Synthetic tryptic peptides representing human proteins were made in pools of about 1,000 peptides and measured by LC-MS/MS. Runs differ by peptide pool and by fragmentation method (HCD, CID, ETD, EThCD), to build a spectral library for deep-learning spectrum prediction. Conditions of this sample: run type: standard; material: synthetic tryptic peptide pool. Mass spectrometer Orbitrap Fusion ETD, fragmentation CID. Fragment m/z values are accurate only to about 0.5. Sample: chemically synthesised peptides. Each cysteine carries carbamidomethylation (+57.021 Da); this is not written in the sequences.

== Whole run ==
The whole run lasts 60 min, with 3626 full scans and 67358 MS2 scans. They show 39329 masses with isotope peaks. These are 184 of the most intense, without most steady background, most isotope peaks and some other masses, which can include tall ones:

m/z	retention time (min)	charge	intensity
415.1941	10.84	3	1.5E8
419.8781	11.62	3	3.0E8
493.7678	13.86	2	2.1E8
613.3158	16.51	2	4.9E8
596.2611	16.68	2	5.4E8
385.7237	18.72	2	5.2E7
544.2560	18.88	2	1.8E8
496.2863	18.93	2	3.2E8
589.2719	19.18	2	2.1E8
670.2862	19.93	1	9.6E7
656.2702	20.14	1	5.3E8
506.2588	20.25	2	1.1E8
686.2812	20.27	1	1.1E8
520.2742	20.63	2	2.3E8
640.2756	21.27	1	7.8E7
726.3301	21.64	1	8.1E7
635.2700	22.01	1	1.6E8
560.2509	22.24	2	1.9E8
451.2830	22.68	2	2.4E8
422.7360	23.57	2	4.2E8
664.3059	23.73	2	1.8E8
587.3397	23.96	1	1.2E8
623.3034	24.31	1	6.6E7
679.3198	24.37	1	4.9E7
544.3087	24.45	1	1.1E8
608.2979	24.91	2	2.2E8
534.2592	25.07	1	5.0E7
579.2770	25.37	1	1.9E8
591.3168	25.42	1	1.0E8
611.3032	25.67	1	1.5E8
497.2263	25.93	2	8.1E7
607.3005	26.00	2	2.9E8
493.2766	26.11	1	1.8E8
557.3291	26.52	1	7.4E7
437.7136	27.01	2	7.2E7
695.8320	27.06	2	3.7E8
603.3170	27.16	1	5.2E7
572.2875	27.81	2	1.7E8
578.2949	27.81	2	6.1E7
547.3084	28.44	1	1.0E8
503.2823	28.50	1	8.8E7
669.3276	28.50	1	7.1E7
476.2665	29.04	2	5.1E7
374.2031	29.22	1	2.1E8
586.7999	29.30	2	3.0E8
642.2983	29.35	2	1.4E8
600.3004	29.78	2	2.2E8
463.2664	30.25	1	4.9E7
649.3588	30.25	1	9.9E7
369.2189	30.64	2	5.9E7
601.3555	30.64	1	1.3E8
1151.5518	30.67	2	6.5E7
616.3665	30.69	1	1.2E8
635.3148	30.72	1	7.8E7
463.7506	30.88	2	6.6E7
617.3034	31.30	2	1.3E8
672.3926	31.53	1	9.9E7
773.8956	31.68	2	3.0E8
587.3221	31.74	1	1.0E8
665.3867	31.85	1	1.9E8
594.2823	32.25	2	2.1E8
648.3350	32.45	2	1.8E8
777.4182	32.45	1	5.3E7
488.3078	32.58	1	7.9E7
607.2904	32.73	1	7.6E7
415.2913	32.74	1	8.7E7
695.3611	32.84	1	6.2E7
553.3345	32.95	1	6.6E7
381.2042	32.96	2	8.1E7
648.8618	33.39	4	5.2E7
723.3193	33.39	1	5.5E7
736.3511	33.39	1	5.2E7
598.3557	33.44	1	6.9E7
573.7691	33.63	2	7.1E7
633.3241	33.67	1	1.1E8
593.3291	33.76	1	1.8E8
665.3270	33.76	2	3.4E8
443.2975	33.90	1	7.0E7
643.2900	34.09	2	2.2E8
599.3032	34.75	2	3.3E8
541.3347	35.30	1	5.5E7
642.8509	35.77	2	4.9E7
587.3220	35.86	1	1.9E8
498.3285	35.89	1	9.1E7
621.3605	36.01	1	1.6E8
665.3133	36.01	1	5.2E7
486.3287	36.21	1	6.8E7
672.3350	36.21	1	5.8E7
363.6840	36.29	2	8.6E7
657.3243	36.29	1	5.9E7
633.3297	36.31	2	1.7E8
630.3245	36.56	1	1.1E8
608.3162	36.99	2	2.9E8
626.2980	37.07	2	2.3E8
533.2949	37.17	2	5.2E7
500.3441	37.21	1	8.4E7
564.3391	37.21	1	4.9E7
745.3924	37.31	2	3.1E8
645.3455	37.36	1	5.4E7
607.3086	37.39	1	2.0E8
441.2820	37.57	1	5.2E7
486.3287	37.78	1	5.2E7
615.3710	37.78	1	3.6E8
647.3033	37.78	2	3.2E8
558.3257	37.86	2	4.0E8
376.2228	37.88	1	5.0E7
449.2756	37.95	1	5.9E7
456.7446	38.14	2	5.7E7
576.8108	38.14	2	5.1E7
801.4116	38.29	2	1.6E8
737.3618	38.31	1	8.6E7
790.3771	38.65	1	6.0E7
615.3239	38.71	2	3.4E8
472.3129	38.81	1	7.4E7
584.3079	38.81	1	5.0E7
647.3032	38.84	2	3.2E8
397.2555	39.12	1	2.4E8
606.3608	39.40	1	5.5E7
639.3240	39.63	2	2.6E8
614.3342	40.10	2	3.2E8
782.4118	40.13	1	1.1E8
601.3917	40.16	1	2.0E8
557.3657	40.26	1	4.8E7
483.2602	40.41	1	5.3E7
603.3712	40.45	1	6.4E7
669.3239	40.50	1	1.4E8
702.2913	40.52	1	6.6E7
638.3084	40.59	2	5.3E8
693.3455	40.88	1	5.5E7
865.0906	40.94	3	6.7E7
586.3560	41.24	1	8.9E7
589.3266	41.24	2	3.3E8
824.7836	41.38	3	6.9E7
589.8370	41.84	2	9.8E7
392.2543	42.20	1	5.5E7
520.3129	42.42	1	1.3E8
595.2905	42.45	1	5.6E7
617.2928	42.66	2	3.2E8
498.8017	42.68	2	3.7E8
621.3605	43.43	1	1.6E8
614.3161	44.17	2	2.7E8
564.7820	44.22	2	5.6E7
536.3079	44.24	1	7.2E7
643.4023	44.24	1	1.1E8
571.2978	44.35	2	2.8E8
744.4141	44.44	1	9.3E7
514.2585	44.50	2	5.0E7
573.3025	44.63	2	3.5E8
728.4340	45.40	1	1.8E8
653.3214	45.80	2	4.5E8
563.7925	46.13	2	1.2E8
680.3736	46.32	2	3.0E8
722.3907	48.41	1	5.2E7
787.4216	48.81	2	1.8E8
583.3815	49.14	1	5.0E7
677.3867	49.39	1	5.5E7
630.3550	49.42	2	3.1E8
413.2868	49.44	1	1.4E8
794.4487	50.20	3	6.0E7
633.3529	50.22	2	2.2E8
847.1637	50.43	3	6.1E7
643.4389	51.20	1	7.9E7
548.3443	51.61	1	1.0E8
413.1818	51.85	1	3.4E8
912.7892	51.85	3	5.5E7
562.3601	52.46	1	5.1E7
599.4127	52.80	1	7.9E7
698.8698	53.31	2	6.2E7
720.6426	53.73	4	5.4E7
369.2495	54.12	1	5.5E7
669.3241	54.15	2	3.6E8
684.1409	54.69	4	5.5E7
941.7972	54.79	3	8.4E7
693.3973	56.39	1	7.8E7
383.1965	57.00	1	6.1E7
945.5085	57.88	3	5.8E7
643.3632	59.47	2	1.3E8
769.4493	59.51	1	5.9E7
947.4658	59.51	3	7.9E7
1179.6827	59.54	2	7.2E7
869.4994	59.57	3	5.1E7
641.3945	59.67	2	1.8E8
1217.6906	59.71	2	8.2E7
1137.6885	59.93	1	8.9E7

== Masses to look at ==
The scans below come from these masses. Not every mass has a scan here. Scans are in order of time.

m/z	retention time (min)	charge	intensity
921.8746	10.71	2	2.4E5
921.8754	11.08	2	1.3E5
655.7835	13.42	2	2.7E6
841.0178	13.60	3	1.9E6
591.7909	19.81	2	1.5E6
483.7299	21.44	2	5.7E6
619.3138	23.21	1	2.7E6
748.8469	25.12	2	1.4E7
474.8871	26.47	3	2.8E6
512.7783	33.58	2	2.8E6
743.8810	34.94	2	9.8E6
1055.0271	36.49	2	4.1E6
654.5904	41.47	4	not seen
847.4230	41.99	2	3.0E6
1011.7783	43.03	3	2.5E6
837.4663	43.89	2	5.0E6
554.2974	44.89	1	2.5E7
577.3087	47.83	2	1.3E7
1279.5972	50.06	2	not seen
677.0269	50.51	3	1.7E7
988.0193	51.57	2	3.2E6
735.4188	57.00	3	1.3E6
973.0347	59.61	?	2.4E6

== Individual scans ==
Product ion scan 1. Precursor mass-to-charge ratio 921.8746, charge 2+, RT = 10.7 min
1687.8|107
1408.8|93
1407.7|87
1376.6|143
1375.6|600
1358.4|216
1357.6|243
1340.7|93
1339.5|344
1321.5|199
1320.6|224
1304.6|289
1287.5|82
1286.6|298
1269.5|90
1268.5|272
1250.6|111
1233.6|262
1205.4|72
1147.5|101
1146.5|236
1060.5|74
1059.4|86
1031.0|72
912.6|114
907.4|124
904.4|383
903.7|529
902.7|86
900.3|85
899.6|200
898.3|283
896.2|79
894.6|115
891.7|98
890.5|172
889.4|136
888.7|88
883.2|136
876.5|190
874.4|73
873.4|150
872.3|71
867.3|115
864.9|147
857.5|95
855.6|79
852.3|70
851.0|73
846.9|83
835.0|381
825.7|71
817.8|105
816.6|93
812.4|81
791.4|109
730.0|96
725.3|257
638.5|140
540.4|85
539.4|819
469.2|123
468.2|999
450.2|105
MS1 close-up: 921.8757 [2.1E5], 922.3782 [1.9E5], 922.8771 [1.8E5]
Candidate: SSSSSSSSSCSSSVAPSQH
Estimated confidence: confident, 99%
Fragment annotation: y4 at 468.2 | y5 at 539.4 | y6 at 638.5 | y7 at 725.3 | y8 at 812.4 | y10 at 1059.4 | y11 at 1146.5 | y12 at 1233.6 | y13 at 1320.6 | y14 at 1407.7 | y16²⁺ at 791.4 | y17²⁺ at 835.0 | b13 at 1205.4 | b14 at 1304.6 | b15 at 1375.6 | b18 at 1687.8 | b14-H2O at 1286.6 | b15-H2O at 1357.6 | y9²⁺ or y4-H2O at 450.2 | y4 M+1 at 469.2 | y5 M+1 at 540.4 | y11 M+1 at 1147.5 | b14-H2O M+1 at 1287.5 | y13 M+1 at 1321.5 | b15-H2O M+1 at 1358.4 | b15 M+1 at 1376.6 | y14 M+1 at 1408.8

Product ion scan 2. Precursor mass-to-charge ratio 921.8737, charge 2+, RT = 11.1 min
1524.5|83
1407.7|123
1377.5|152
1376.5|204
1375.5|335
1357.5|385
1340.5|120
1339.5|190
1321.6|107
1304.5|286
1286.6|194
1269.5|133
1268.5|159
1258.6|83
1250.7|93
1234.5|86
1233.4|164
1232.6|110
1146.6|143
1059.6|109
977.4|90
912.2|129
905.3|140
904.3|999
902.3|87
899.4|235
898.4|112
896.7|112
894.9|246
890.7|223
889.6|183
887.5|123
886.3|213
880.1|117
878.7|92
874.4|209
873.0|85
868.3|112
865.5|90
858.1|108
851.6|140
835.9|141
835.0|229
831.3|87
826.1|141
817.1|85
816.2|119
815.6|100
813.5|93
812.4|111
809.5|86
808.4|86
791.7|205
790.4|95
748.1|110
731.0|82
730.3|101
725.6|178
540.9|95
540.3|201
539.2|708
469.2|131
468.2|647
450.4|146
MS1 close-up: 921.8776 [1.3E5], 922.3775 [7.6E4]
The same precursor as scan 1 and at about the same time. Recurring here: that scan's y4, y5, y8, y10, y11, y12, y14 and y17²⁺.
Candidate: SSSSSSSSSCSSSVAPSQH
Estimated confidence: confident, 99%
Fragment annotation: y4 at 468.2 | y5 at 539.2 | y8 at 812.4 | y9 at 899.4 | y9²⁺ at 450.4 | y10 at 1059.6 | y11 at 1146.6 | y12 at 1233.4 | y14 at 1407.7 | y17²⁺ at 835.0 | b14 at 1304.5 | b15 at 1375.5 | b15-H2O at 1357.5 | y4 M+1 at 469.2 | y5 M+1 at 540.3 | y12 M+1 at 1234.5 | b15 M+1 at 1376.5

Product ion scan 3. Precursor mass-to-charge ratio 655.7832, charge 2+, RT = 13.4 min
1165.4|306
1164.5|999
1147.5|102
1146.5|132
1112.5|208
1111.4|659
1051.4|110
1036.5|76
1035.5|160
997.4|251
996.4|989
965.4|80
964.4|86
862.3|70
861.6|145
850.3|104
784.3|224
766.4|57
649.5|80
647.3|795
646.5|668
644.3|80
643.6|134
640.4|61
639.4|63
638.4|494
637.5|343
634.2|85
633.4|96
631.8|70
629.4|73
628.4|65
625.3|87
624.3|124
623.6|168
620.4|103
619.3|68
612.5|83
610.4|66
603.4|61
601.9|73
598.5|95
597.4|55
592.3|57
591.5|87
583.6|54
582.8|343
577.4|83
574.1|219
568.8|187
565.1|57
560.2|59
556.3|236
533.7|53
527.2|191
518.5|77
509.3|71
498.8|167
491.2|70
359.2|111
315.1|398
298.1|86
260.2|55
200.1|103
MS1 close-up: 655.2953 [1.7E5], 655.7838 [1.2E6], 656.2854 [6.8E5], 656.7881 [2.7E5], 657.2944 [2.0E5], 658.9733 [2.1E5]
Candidate: AQDPDEGHNSIQ
Estimated confidence: confident, 99%
Fragment annotation: y2 at 260.2 | y7 at 784.3 | y9 at 996.4 | y9²⁺ at 498.8 | y10 at 1111.4 | y10²⁺ at 556.3 | y11²⁺ at 620.4 | b2 at 200.1 | b3 at 315.1 | b5 at 527.2 | b8 at 850.3 | b9 at 964.4 | b10 at 1051.4 | b11 at 1164.5 | b11²⁺ at 582.8 | y7-H2O at 766.4 | b3-NH3 at 298.1 | b5-H2O at 509.3 | b11-H2O at 1146.5 | prec-H2O²⁺ at 646.5 | y9 M+1 at 997.4 | y10 M+1 at 1112.5 | b11-H2O M+1 at 1147.5 | b11 M+1 at 1165.4

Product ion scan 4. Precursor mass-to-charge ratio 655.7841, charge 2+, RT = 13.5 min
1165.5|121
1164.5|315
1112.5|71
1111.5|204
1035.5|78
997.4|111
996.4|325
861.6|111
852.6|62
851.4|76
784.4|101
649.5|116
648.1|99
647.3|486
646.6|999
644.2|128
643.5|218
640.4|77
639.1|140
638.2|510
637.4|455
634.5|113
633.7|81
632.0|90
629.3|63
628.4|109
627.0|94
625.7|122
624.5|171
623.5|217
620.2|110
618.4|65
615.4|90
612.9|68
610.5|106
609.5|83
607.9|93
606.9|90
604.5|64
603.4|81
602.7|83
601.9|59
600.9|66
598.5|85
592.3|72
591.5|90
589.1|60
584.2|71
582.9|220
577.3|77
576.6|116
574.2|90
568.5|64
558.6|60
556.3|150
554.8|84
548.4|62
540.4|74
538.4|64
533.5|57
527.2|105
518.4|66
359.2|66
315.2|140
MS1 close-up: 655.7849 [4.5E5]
The same precursor as scan 3 and at about the same time. Recurring here: that scan's b5, b11, b11²⁺, y7, y9, y10, y10²⁺ and y11²⁺.
Candidate: AQDPDEGHNSIQ
Estimated confidence: confident, 99%
Fragment annotation: y5 at 598.5 | y7 at 784.4 | y9 at 996.4 | y10 at 1111.5 | y10²⁺ at 556.3 | y11²⁺ at 620.2 | b3 at 315.2 | b5 at 527.2 | b11 at 1164.5 | b11²⁺ at 582.9 | b6-H2O or y6-NH3 at 638.2 | prec-H2O²⁺ at 646.6 | y9 M+1 at 997.4 | y10 M+1 at 1112.5 | b11 M+1 at 1165.5

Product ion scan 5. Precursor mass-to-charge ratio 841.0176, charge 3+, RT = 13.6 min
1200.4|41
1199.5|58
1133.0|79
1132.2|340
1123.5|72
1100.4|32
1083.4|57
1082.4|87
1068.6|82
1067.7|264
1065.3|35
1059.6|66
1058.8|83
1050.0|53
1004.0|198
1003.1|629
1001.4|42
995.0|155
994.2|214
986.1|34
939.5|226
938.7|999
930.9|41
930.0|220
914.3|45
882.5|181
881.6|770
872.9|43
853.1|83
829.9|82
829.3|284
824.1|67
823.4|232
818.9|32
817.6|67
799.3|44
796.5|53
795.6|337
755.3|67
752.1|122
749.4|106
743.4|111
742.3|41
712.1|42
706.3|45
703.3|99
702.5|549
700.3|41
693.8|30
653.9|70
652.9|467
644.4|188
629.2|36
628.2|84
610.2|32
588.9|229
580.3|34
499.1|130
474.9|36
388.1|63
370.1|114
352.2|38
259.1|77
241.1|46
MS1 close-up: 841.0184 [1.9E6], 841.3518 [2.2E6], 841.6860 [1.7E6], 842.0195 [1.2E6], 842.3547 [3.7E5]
Candidate: EEEEENGDSVVQNNNTSQM[Oxidation]SHK
Estimated confidence: confident, 99%
Fragment annotation: y8²⁺ at 474.9 | y10²⁺ at 588.9 | y11²⁺ at 652.9 | y12²⁺ at 702.5 | y13²⁺ at 752.1 | y14²⁺ at 795.6 | y15²⁺ at 853.1 | y16²⁺ at 881.6 | y18²⁺ at 1003.1 | y19²⁺ at 1067.7 | y20²⁺ at 1132.2 | b2 at 259.1 | b3 at 388.1 | b2-H2O at 241.1 | b3-H2O at 370.1 | b4-H2O at 499.1 | b6-H2O at 742.3 | b7-H2O at 799.3 | b8-H2O at 914.3 | b9-H2O at 1001.4 | b10-H2O at 1100.4 | b11-H2O at 1199.5 | b5-H2O or y5-H2O at 628.2 | y17²⁺ or b17²⁺ at 938.7 | b11-H2O M+1 at 1200.4

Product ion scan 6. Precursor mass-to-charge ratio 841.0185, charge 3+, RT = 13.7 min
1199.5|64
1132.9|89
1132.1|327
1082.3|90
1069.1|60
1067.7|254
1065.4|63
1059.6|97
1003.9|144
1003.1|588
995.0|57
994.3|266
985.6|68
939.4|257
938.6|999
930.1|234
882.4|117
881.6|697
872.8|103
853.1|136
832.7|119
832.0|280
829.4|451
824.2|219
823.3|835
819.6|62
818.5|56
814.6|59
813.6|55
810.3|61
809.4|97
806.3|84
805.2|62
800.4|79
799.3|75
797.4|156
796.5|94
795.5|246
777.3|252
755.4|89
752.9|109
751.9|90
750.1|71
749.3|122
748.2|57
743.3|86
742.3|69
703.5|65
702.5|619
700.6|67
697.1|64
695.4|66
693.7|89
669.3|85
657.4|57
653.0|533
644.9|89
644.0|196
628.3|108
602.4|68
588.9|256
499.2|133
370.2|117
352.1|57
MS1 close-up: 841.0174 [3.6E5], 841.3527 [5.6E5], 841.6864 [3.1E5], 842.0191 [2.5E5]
Same precursor as scan 5 and at about the same time. Shared peaks include that scan's y12²⁺, y13²⁺, y14²⁺, y15²⁺, y16²⁺, y18²⁺, y19²⁺ and y20²⁺.
Candidate: EEEEENGDSVVQNNNTSQM[Oxidation]SHK
Estimated confidence: confident, 99%
Fragment annotation: y10²⁺ at 588.9 | y11²⁺ at 653.0 | y12²⁺ at 702.5 | y13²⁺ at 751.9 | y14²⁺ at 795.5 | y15²⁺ at 853.1 | y16²⁺ at 881.6 | y18²⁺ at 1003.1 | y18³⁺ at 669.3 | y19²⁺ at 1067.7 | y20²⁺ at 1132.1 | y20³⁺ at 755.4 | b3-H2O at 370.2 | b4-H2O at 499.2 | b6-H2O at 742.3 | b7-H2O at 799.3 | b7-NH3 at 800.4 | b11-H2O at 1199.5 | y5-H2O or b5-H2O at 628.3 | y17²⁺ or b17²⁺ at 938.6

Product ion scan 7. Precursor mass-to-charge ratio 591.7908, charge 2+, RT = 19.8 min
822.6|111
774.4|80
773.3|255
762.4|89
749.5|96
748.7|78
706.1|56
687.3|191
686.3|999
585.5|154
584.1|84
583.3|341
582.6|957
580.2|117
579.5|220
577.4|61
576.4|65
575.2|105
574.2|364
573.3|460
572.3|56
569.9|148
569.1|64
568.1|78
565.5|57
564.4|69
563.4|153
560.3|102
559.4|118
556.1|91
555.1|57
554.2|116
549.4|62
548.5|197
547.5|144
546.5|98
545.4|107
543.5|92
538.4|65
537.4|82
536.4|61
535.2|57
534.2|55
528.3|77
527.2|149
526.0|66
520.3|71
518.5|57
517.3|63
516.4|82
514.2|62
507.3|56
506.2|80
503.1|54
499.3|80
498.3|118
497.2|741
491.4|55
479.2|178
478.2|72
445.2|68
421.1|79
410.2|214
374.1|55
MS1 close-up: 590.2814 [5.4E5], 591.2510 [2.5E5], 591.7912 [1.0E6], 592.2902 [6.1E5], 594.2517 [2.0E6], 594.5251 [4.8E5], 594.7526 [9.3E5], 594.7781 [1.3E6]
Candidate: LAGPASPPAGGSSGG
Estimated confidence: tentative, 60%
Other possibilities: none of these (tentative, 40%)
Fragment annotation: y6 at 421.1 | y9 at 686.3 | y10 at 773.3 | b5 at 410.2 | b6 at 497.2 | b9 at 762.4 | b6-H2O at 479.2 | prec-H2O²⁺ at 582.6 | b6 M+1 at 498.3 | y9 M+1 at 687.3 | y10 M+1 at 774.4

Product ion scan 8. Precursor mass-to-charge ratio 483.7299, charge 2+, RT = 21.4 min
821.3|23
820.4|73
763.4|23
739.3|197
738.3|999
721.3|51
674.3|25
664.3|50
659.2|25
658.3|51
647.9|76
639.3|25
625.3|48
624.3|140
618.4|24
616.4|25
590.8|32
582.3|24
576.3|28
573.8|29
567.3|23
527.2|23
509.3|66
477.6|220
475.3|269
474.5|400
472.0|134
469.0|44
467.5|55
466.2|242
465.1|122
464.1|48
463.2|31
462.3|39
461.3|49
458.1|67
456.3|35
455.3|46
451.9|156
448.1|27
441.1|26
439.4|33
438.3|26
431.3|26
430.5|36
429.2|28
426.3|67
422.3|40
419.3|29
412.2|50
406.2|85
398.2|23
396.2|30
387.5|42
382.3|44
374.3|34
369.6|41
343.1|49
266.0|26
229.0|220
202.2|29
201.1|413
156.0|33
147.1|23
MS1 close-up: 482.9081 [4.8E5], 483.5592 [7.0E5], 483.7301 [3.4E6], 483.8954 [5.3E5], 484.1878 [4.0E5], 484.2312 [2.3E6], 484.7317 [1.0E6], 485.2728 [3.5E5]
Candidate: DINDSFQK
Estimated confidence: confident, 99%
Fragment annotation: y1 at 147.1 | y3 at 422.3 | y4 at 509.3 | y5 at 624.3 | y6 at 738.3 | b2 at 229.0 | b3 at 343.1 | b4 at 458.1 | b7 at 820.4 | y6-NH3 at 721.3 | b5-H2O at 527.2 | b6-H2O at 674.3 | a2 at 201.1 | prec-H2O²⁺ at 474.5 | y5 M+1 at 625.3 | y6 M+1 at 739.3 | b7 M+1 at 821.3

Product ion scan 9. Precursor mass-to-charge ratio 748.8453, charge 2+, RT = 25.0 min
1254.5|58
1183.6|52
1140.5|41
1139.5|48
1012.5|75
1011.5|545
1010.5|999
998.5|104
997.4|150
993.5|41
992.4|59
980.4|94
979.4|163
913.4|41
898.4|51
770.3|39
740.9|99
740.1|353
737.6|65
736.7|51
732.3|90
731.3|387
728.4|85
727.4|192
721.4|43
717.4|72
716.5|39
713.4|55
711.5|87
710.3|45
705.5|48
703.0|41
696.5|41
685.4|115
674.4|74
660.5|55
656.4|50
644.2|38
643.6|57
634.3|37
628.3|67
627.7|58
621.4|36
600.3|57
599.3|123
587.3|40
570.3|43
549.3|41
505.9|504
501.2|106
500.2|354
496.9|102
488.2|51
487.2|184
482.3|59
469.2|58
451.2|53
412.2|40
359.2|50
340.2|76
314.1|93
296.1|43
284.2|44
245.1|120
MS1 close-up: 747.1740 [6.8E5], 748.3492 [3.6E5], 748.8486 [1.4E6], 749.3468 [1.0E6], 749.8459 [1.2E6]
Candidate: ELDEPGEQVSVHTG
Estimated confidence: confident, 99%
Fragment annotation: y3 at 314.1 | y5 at 500.2 | y6 at 599.3 | y7 at 727.4 | y9 at 913.4 | y10 at 1010.5 | y10²⁺ at 505.9 | y11 at 1139.5 | y11²⁺ at 570.3 | y12 at 1254.5 | b4 at 487.2 | b7 at 770.3 | b8 at 898.4 | b9 at 997.4 | b11 at 1183.6 | b13²⁺ at 711.5 | y3-H2O at 296.1 | y5-H2O at 482.3 | y7-NH3 at 710.3 | y10-H2O at 992.4 | y10-H2O²⁺ at 496.9 | b3-H2O at 340.2 | b4-H2O at 469.2 | b9-H2O at 979.4 | prec-H2O²⁺ at 740.1 | b4 M+1 at 488.2 | y5 M+1 at 501.2 | y6 M+1 at 600.3 | y7 M+1 at 728.4 | b9 M+1 at 998.5 | y10 M+1 at 1011.5 | y11 M+1 at 1140.5

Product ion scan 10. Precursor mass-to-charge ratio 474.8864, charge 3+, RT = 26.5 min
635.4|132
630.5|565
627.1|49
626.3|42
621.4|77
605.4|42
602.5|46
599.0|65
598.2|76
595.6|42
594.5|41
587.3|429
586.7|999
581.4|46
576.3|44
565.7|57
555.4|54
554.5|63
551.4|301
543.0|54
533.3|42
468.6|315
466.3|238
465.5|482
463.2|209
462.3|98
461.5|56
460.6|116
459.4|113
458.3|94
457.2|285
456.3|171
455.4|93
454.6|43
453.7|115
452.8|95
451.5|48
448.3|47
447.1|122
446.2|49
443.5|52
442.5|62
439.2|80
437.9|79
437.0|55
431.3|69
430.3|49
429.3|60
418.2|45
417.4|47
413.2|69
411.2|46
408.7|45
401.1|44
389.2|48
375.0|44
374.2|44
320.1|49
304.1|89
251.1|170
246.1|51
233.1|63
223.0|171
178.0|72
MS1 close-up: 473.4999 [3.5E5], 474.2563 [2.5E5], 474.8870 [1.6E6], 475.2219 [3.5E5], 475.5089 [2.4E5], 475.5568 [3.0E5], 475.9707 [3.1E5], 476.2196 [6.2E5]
Candidate: YSAYLNIHM[Oxidation]GTH
Estimated confidence: confident, 99%
Fragment annotation: y9²⁺ at 551.4 | y10²⁺ at 586.7 | y11²⁺ at 630.5 | b2 at 251.1 | b3-H2O at 304.1 | a2 at 223.0 | a4 at 457.2

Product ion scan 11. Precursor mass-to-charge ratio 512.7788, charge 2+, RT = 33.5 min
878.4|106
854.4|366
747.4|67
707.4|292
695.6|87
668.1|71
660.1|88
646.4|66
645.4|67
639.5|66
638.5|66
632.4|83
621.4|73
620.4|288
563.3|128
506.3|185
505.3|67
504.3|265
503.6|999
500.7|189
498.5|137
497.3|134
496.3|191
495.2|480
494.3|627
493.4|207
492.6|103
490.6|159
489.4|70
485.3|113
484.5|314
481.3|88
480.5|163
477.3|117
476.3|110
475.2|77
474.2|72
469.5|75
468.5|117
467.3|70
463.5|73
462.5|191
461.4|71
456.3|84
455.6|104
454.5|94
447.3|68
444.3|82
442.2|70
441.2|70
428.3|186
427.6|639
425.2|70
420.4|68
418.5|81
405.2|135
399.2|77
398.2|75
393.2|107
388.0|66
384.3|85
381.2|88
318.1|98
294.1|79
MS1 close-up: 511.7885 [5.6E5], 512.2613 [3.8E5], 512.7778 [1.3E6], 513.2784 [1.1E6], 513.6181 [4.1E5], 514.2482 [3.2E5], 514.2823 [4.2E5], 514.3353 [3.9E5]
Candidate: GIFSGGIVM[Oxidation]K
Estimated confidence: confident, 99%
Fragment annotation: y2 at 294.1 | y3 at 393.2 | y4 at 506.3 | y5 at 563.3 | y6 at 620.4 | y7 at 707.4 | y8 at 854.4 | y8²⁺ at 427.6 | y9²⁺ at 484.5 | b3 at 318.1 | b4 at 405.2 | b7 at 632.4 | b9 at 878.4 | prec-H2O²⁺ at 503.6 | y6 M+1 at 621.4

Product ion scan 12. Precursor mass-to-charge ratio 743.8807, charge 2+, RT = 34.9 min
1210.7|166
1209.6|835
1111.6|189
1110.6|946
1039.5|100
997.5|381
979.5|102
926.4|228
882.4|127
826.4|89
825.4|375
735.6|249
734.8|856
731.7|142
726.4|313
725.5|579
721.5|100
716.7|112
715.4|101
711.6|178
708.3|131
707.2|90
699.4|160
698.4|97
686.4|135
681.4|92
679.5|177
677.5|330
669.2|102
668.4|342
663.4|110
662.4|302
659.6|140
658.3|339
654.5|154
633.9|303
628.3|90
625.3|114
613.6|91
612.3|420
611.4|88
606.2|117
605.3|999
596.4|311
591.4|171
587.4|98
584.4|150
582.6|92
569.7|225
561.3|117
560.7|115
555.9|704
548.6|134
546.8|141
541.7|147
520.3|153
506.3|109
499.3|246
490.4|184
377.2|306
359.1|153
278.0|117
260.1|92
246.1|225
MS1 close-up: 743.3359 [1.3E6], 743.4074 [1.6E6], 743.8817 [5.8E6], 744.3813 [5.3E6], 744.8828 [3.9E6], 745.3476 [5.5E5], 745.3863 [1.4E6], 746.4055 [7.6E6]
Candidate: APLHSVGYTALVGSD
Estimated confidence: confident, 99%
Fragment annotation: y3 at 278.0 | y4 at 377.2 | y5 at 490.4 | y6 at 561.3 | y7 at 662.4 | y8 at 825.4 | y9 at 882.4 | b5 at 506.3 | b6 at 605.3 | b9 at 926.4 | b10 at 997.5 | b11 at 1110.6 | b11²⁺ at 555.9 | b12 at 1209.6 | b13²⁺ at 633.9 | b14²⁺ at 677.5 | y3-H2O at 260.1 | y4-H2O at 359.1 | b6-H2O at 587.4 | b10-H2O at 979.5 | prec-H2O²⁺ at 734.8 | b6 M+1 at 606.2 | y7 M+1 at 663.4 | y8 M+1 at 826.4 | b11 M+1 at 1111.6 | b12 M+1 at 1210.7

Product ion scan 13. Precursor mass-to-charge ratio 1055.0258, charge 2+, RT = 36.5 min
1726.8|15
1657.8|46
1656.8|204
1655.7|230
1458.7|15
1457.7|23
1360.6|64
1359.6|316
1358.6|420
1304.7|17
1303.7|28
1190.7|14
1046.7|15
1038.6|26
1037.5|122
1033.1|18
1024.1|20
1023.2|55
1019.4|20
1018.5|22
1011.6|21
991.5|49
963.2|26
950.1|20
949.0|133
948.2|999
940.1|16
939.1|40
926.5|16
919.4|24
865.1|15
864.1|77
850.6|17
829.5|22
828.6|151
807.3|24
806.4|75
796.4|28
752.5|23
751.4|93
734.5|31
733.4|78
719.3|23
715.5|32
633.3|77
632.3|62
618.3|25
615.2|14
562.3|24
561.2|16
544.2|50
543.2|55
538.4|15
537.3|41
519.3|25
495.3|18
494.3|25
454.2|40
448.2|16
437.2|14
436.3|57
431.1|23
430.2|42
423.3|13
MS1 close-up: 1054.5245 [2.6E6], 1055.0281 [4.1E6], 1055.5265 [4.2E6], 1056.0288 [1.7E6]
Candidate: TLPAAPTVPQDVISTSNSSSH
Estimated confidence: confident, 99%
Fragment annotation: y6 at 618.3 | y7 at 719.3 | y8 at 806.4 | y9 at 919.4 | y10 at 1018.5 | y13 at 1358.6 | y14 at 1457.7 | y16 at 1655.7 | y16²⁺ at 828.6 | y17²⁺ at 864.1 | y19²⁺ at 948.2 | b5 at 454.2 | b8 at 751.4 | b12 at 1190.7 | b13 at 1303.7 | b5-H2O at 436.3 | b8-H2O at 733.4 | b5-H2O M+1 at 437.2 | b8-H2O M+1 at 734.5 | b8 M+1 at 752.5 | y8 M+1 at 807.3 | b13 M+1 at 1304.7 | y13 M+1 at 1359.6 | y14 M+1 at 1458.7 | y16 M+1 at 1656.8

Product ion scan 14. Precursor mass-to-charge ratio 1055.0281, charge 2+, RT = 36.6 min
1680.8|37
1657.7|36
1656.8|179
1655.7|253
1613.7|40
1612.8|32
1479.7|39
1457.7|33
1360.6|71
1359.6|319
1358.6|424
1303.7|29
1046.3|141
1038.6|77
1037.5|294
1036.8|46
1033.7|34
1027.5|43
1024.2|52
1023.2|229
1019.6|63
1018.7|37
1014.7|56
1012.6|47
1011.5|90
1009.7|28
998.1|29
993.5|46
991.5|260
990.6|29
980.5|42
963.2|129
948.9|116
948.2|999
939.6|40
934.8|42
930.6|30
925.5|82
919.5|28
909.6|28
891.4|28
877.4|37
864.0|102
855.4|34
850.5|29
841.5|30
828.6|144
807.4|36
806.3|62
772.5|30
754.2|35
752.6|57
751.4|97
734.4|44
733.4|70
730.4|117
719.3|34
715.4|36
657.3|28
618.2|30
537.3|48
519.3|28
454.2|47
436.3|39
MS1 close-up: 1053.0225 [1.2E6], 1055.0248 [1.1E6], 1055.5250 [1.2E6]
Same precursor as scan 13 and at about the same time. Recurring here: scan 13's y8, y9, y13, y14, y16, y16²⁺, y17²⁺ and y19²⁺.
Candidate: TLPAAPTVPQDVISTSNSSSH
Estimated confidence: confident, 99%
Fragment annotation: y6 at 618.2 | y7 at 719.3 | y8 at 806.3 | y9 at 919.5 | y13 at 1358.6 | y14 at 1457.7 | y16 at 1655.7 | y16²⁺ at 828.6 | y17²⁺ at 864.0 | y19²⁺ at 948.2 | b5 at 454.2 | b8 at 751.4 | b13 at 1303.7 | b5-H2O at 436.3 | b8-H2O at 733.4 | prec-H2O²⁺ at 1046.3 | b8 M+1 at 752.6 | y8 M+1 at 807.4 | y13 M+1 at 1359.6 | y16 M+1 at 1656.8

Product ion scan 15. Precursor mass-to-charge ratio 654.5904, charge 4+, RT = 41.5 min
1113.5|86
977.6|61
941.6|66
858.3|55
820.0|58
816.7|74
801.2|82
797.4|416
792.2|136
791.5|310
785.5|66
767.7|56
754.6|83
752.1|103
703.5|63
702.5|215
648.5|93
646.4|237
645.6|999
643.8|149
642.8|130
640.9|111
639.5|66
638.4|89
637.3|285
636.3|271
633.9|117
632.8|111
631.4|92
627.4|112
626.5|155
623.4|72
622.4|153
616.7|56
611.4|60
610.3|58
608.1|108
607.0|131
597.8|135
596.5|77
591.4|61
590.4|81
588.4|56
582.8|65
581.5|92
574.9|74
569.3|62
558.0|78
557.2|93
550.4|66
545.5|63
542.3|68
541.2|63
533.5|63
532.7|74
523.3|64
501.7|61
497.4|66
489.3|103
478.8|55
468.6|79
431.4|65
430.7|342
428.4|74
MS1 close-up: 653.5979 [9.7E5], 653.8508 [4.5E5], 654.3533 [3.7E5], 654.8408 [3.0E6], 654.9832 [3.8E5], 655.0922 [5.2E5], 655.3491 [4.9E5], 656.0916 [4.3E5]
Candidate: LIQMTHFLEVNPQADQLPHVER
Estimated confidence: confident, 99%
Fragment annotation: y5 at 637.3 | y11²⁺ at 645.6 | y11³⁺ at 430.7 | y12²⁺ at 702.5 | y13²⁺ at 752.1 | y14²⁺ at 816.7 | y16³⁺ at 631.4 | y19³⁺ at 754.6 | y20³⁺ at 797.4 | b9 at 1113.5 | b10²⁺ at 607.0 | b5-H2O at 569.3 | y5 M+1 at 638.4

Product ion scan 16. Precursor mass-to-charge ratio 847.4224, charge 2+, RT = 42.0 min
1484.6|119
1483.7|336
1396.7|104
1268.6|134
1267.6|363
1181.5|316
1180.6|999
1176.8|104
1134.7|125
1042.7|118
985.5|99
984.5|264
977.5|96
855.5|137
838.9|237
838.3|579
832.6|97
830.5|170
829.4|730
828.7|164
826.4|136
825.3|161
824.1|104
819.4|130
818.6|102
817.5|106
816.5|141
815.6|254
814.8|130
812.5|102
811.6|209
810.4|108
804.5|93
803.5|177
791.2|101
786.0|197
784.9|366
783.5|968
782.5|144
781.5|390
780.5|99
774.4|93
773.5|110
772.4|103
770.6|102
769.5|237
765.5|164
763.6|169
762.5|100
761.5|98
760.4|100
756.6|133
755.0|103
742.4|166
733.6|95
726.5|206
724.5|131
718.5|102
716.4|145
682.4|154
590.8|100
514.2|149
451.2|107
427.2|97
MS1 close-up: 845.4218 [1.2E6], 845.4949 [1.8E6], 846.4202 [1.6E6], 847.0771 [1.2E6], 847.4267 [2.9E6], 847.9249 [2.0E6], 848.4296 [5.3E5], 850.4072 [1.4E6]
Candidate: PLSESPVEEFQYIR
Estimated confidence: confident, 99%
Fragment annotation: y3 at 451.2 | y5 at 726.5 | y6 at 855.5 | y7 at 984.5 | y9 at 1180.6 | y9²⁺ at 590.8 | y10 at 1267.6 | y11 at 1396.7 | y12 at 1483.7 | y12²⁺ at 742.4 | b4 at 427.2 | b5 at 514.2 | a7 at 682.4 | prec-H2O²⁺ at 838.3 | y7 M+1 at 985.5 | y9 M+1 at 1181.5 | y10 M+1 at 1268.6 | y12 M+1 at 1484.6

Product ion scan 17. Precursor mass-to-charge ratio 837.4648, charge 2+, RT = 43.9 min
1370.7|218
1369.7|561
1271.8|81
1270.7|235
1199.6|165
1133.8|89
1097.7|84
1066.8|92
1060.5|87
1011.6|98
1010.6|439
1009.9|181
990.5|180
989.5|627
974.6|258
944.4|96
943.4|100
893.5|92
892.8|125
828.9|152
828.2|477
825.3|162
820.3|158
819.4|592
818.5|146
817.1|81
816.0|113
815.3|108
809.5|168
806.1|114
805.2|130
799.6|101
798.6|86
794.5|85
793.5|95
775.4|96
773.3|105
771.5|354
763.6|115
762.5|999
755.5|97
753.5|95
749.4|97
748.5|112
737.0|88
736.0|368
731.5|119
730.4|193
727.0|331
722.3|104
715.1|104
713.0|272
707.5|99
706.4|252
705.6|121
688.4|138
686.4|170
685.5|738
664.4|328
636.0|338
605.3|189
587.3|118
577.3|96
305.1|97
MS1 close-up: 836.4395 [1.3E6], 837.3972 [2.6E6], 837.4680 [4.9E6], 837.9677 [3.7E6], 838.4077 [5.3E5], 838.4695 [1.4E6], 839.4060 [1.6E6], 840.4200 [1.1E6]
Candidate: VLNHLSPDLPLAVTAN
Estimated confidence: confident, 99%
Fragment annotation: y3 at 305.1 | y7 at 685.5 | y8 at 798.6 | y10 at 1010.6 | y11 at 1097.7 | b5 at 577.3 | b6 at 664.4 | b9 at 989.5 | b11 at 1199.6 | b12 at 1270.7 | b12²⁺ at 636.0 | b13 at 1369.7 | b14²⁺ at 736.0 | b15²⁺ at 771.5 | prec-H2O²⁺ at 828.2 | y7 M+1 at 686.4 | b9 M+1 at 990.5 | y10 M+1 at 1011.6 | b12 M+1 at 1271.8 | b13 M+1 at 1370.7

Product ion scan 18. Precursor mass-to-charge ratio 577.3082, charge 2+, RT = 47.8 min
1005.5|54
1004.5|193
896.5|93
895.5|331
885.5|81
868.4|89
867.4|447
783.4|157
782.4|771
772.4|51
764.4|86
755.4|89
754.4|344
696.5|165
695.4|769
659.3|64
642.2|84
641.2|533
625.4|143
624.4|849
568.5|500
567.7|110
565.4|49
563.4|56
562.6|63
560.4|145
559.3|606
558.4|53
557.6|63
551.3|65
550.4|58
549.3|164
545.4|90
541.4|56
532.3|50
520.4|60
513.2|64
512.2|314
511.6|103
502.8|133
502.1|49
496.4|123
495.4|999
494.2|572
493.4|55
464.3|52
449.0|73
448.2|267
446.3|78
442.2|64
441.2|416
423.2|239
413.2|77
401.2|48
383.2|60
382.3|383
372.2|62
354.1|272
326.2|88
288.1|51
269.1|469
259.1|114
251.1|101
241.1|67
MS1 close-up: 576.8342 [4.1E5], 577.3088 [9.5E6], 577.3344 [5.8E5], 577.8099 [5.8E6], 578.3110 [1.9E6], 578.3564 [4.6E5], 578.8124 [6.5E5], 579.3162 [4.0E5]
Candidate: EELSAELLHL
Estimated confidence: confident, 99%
Fragment annotation: y2 at 269.1 | y3 at 382.3 | y4 at 495.4 | y5 at 624.4 | y6 at 695.4 | y7 at 782.4 | y8 at 895.5 | y8²⁺ at 448.2 | b2 at 259.1 | b3 at 372.2 | b6 at 659.3 | b7 at 772.4 | b8 at 885.5 | y2-H2O at 251.1 | y7-H2O at 764.4 | b2-H2O at 241.1 | b3-H2O at 354.1 | b4-H2O at 441.2 | b6-H2O at 641.2 | b7-H2O at 754.4 | b8-H2O at 867.4 | b9-H2O at 1004.5 | b5-H2O or b9²⁺ at 512.2 | prec-H2O²⁺ at 568.5 | y3 M+1 at 383.2 | y4 M+1 at 496.4 | y5 M+1 at 625.4 | b6-H2O M+1 at 642.2 | y6 M+1 at 696.5 | b7-H2O M+1 at 755.4 | y7 M+1 at 783.4 | b8-H2O M+1 at 868.4 | y8 M+1 at 896.5

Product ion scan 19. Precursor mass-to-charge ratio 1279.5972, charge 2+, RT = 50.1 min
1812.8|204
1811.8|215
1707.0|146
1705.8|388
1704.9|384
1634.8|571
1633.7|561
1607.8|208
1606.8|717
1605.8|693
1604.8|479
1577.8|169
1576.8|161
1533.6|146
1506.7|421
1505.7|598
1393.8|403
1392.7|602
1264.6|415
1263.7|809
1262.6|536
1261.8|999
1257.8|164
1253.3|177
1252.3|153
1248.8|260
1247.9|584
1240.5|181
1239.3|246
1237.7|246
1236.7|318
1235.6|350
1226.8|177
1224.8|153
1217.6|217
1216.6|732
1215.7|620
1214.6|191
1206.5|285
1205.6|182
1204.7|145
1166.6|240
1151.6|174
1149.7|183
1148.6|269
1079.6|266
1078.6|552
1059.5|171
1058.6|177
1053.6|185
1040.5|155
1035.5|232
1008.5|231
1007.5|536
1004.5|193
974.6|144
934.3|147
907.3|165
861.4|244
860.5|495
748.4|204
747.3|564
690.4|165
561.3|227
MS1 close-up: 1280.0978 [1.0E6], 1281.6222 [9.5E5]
Candidate: YSDAGSSWAGALEGQAFLGETGLDR
Estimated confidence: confident, 99%
Fragment annotation: y5 at 561.3 | y6 at 690.4 | y7 at 747.3 | y8 at 860.5 | y9 at 1007.5 | y10 at 1078.6 | y11 at 1206.5 | y12 at 1263.7 | y13 at 1392.7 | y14 at 1505.7 | y15 at 1576.8 | y16 at 1633.7 | y17 at 1704.9 | b12 at 1166.6 | b18 at 1811.8 | b9-H2O at 907.3 | b11-H2O at 1035.5 | b16-H2O at 1533.6 | y7 M+1 at 748.4 | y8 M+1 at 861.4 | y9 M+1 at 1008.5 | y10 M+1 at 1079.6 | y12 M+1 at 1264.6 | y13 M+1 at 1393.8 | y14 M+1 at 1506.7 | y15 M+1 at 1577.8 | y16 M+1 at 1634.8 | y17 M+1 at 1705.8 | b18 M+1 at 1812.8

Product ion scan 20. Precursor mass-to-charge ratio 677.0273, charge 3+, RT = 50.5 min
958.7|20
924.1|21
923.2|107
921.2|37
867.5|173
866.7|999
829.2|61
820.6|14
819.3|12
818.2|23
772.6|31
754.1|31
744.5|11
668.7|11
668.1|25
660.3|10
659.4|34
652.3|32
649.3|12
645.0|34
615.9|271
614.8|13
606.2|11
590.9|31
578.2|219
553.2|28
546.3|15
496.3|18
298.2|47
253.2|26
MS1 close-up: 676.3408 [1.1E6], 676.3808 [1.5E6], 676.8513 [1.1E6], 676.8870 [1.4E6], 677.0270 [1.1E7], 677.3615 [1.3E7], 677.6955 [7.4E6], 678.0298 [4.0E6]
Candidate: LALPGAGIPFWSHHGDAILG
Estimated confidence: confident, 99%
Fragment annotation: y14²⁺ at 754.1 | y16²⁺ at 818.2 | y17²⁺ at 866.7 | y17³⁺ at 578.2 | y18²⁺ at 923.2 | y18³⁺ at 615.9 | b3 at 298.2 | b16²⁺ at 829.2 | b18²⁺ at 921.2 | b19³⁺ at 652.3 | b9-H2O at 772.6

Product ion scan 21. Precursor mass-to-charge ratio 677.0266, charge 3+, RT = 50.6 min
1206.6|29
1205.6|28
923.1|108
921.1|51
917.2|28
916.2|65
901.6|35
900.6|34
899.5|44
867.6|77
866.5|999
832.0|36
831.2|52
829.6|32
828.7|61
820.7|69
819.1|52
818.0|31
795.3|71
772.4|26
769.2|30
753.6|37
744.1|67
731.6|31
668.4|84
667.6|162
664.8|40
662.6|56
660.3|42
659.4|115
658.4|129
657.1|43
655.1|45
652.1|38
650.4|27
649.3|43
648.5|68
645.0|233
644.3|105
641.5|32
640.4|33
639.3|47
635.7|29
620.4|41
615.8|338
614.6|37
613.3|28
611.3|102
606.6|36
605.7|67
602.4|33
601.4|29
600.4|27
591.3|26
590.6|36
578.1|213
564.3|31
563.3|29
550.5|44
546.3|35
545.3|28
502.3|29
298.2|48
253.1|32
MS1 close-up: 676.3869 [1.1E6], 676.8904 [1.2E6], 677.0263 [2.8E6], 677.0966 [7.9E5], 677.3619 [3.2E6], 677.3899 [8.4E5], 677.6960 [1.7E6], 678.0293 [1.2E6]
Same precursor as scan 20 and at about the same time. The peaks in common include scan 20's b3, b18²⁺, y16²⁺, y17²⁺, y17³⁺, y18²⁺ and y18³⁺.
Candidate: LALPGAGIPFWSHHGDAILG
Estimated confidence: confident, 99%
Fragment annotation: y6 at 545.3 | y11²⁺ at 620.4 | y16²⁺ at 818.0 | y17²⁺ at 866.5 | y17³⁺ at 578.1 | y18²⁺ at 923.1 | y18³⁺ at 615.8 | b3 at 298.2 | b18²⁺ at 921.1 | y11-H2O²⁺ at 611.3

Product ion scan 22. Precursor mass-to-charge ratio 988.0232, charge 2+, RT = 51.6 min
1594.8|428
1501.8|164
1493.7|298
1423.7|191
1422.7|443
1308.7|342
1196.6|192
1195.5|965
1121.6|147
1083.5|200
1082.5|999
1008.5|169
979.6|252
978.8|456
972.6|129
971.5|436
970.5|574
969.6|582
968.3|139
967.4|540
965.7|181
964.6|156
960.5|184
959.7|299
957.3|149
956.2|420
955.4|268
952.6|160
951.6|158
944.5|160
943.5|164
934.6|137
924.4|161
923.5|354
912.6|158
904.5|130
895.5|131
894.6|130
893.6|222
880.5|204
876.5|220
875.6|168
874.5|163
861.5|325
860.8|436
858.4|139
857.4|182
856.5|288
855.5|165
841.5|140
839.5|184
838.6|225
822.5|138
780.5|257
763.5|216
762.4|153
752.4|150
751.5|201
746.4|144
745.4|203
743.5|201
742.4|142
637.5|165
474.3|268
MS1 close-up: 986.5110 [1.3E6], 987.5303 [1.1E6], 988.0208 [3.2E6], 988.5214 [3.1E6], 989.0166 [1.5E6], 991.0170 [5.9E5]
Candidate: PLAVTANLIDSENYWLR
Estimated confidence: fairly confident, 90%
Fragment annotation: y3 at 474.3 | y4 at 637.5 | y5 at 751.5 | y6 at 880.5 | y7 at 967.4 | y8 at 1082.5 | y9 at 1195.5 | y10 at 1308.7 | y11 at 1422.7 | y12 at 1493.7 | y13 at 1594.8 | b8 at 780.5 | b9 at 893.6 | b10 at 1008.5 | b14 at 1501.8 | b8-H2O at 762.4 | b8-NH3 at 763.5 | b9-H2O at 875.6 | b9-NH3 at 876.5 | prec-H2O²⁺ at 978.8 | b9 M+1 at 894.6 | y7 M+1 at 968.3 | y8 M+1 at 1083.5 | y9 M+1 at 1196.6 | y11 M+1 at 1423.7

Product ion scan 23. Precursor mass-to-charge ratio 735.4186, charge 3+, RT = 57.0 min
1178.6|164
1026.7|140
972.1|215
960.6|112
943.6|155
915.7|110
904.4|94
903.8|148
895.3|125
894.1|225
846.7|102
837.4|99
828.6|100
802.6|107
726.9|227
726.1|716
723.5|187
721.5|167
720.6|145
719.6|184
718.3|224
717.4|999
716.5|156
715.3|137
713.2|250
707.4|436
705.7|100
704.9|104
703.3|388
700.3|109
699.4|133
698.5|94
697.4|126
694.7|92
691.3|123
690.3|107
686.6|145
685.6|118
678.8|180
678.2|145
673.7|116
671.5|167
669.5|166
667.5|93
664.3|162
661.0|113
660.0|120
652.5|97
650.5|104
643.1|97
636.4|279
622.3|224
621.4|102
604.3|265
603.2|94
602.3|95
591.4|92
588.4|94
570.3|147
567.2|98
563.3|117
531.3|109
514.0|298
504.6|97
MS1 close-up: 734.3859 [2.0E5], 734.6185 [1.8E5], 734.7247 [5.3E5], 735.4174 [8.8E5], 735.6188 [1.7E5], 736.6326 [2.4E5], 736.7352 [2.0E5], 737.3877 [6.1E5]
Candidate: ASDLLGNHSLGLPLITALVGSR
Estimated confidence: confident, 99%
Fragment annotation: y5 at 531.3 | y6 at 602.3 | y7 at 703.3 | y10 at 1026.7 | y11²⁺ at 570.3 | b12 at 1178.6 | b17²⁺ at 837.4 | b18²⁺ at 894.1 | b19²⁺ at 943.6 | b20²⁺ at 972.1

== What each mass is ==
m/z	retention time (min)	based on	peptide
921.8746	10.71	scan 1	SSSSSSSSSCSSSVAPSQH
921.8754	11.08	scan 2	SSSSSSSSSCSSSVAPSQH
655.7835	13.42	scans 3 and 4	AQDPDEGHNSIQ
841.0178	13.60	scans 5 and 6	EEEEENGDSVVQNNNTSQM[Oxidation]SHK
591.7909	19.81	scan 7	LAGPASPPAGGSSGG (uncertain)
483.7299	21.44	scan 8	DINDSFQK
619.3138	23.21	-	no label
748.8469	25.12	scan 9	ELDEPGEQVSVHTG
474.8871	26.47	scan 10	YSAYLNIHM[Oxidation]GTH
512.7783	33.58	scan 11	GIFSGGIVM[Oxidation]K
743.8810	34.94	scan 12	APLHSVGYTALVGSD
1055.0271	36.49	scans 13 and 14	TLPAAPTVPQDVISTSNSSSH
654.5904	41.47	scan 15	LIQMTHFLEVNPQADQLPHVER
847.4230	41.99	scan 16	PLSESPVEEFQYIR
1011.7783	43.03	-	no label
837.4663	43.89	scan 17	VLNHLSPDLPLAVTAN
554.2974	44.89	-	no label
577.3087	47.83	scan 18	EELSAELLHL
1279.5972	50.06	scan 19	YSDAGSSWAGALEGQAFLGETGLDR
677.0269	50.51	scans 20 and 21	LALPGAGIPFWSHHGDAILG
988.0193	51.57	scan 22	PLAVTANLIDSENYWLR
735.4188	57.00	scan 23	ASDLLGNHSLGLPLITALVGSR
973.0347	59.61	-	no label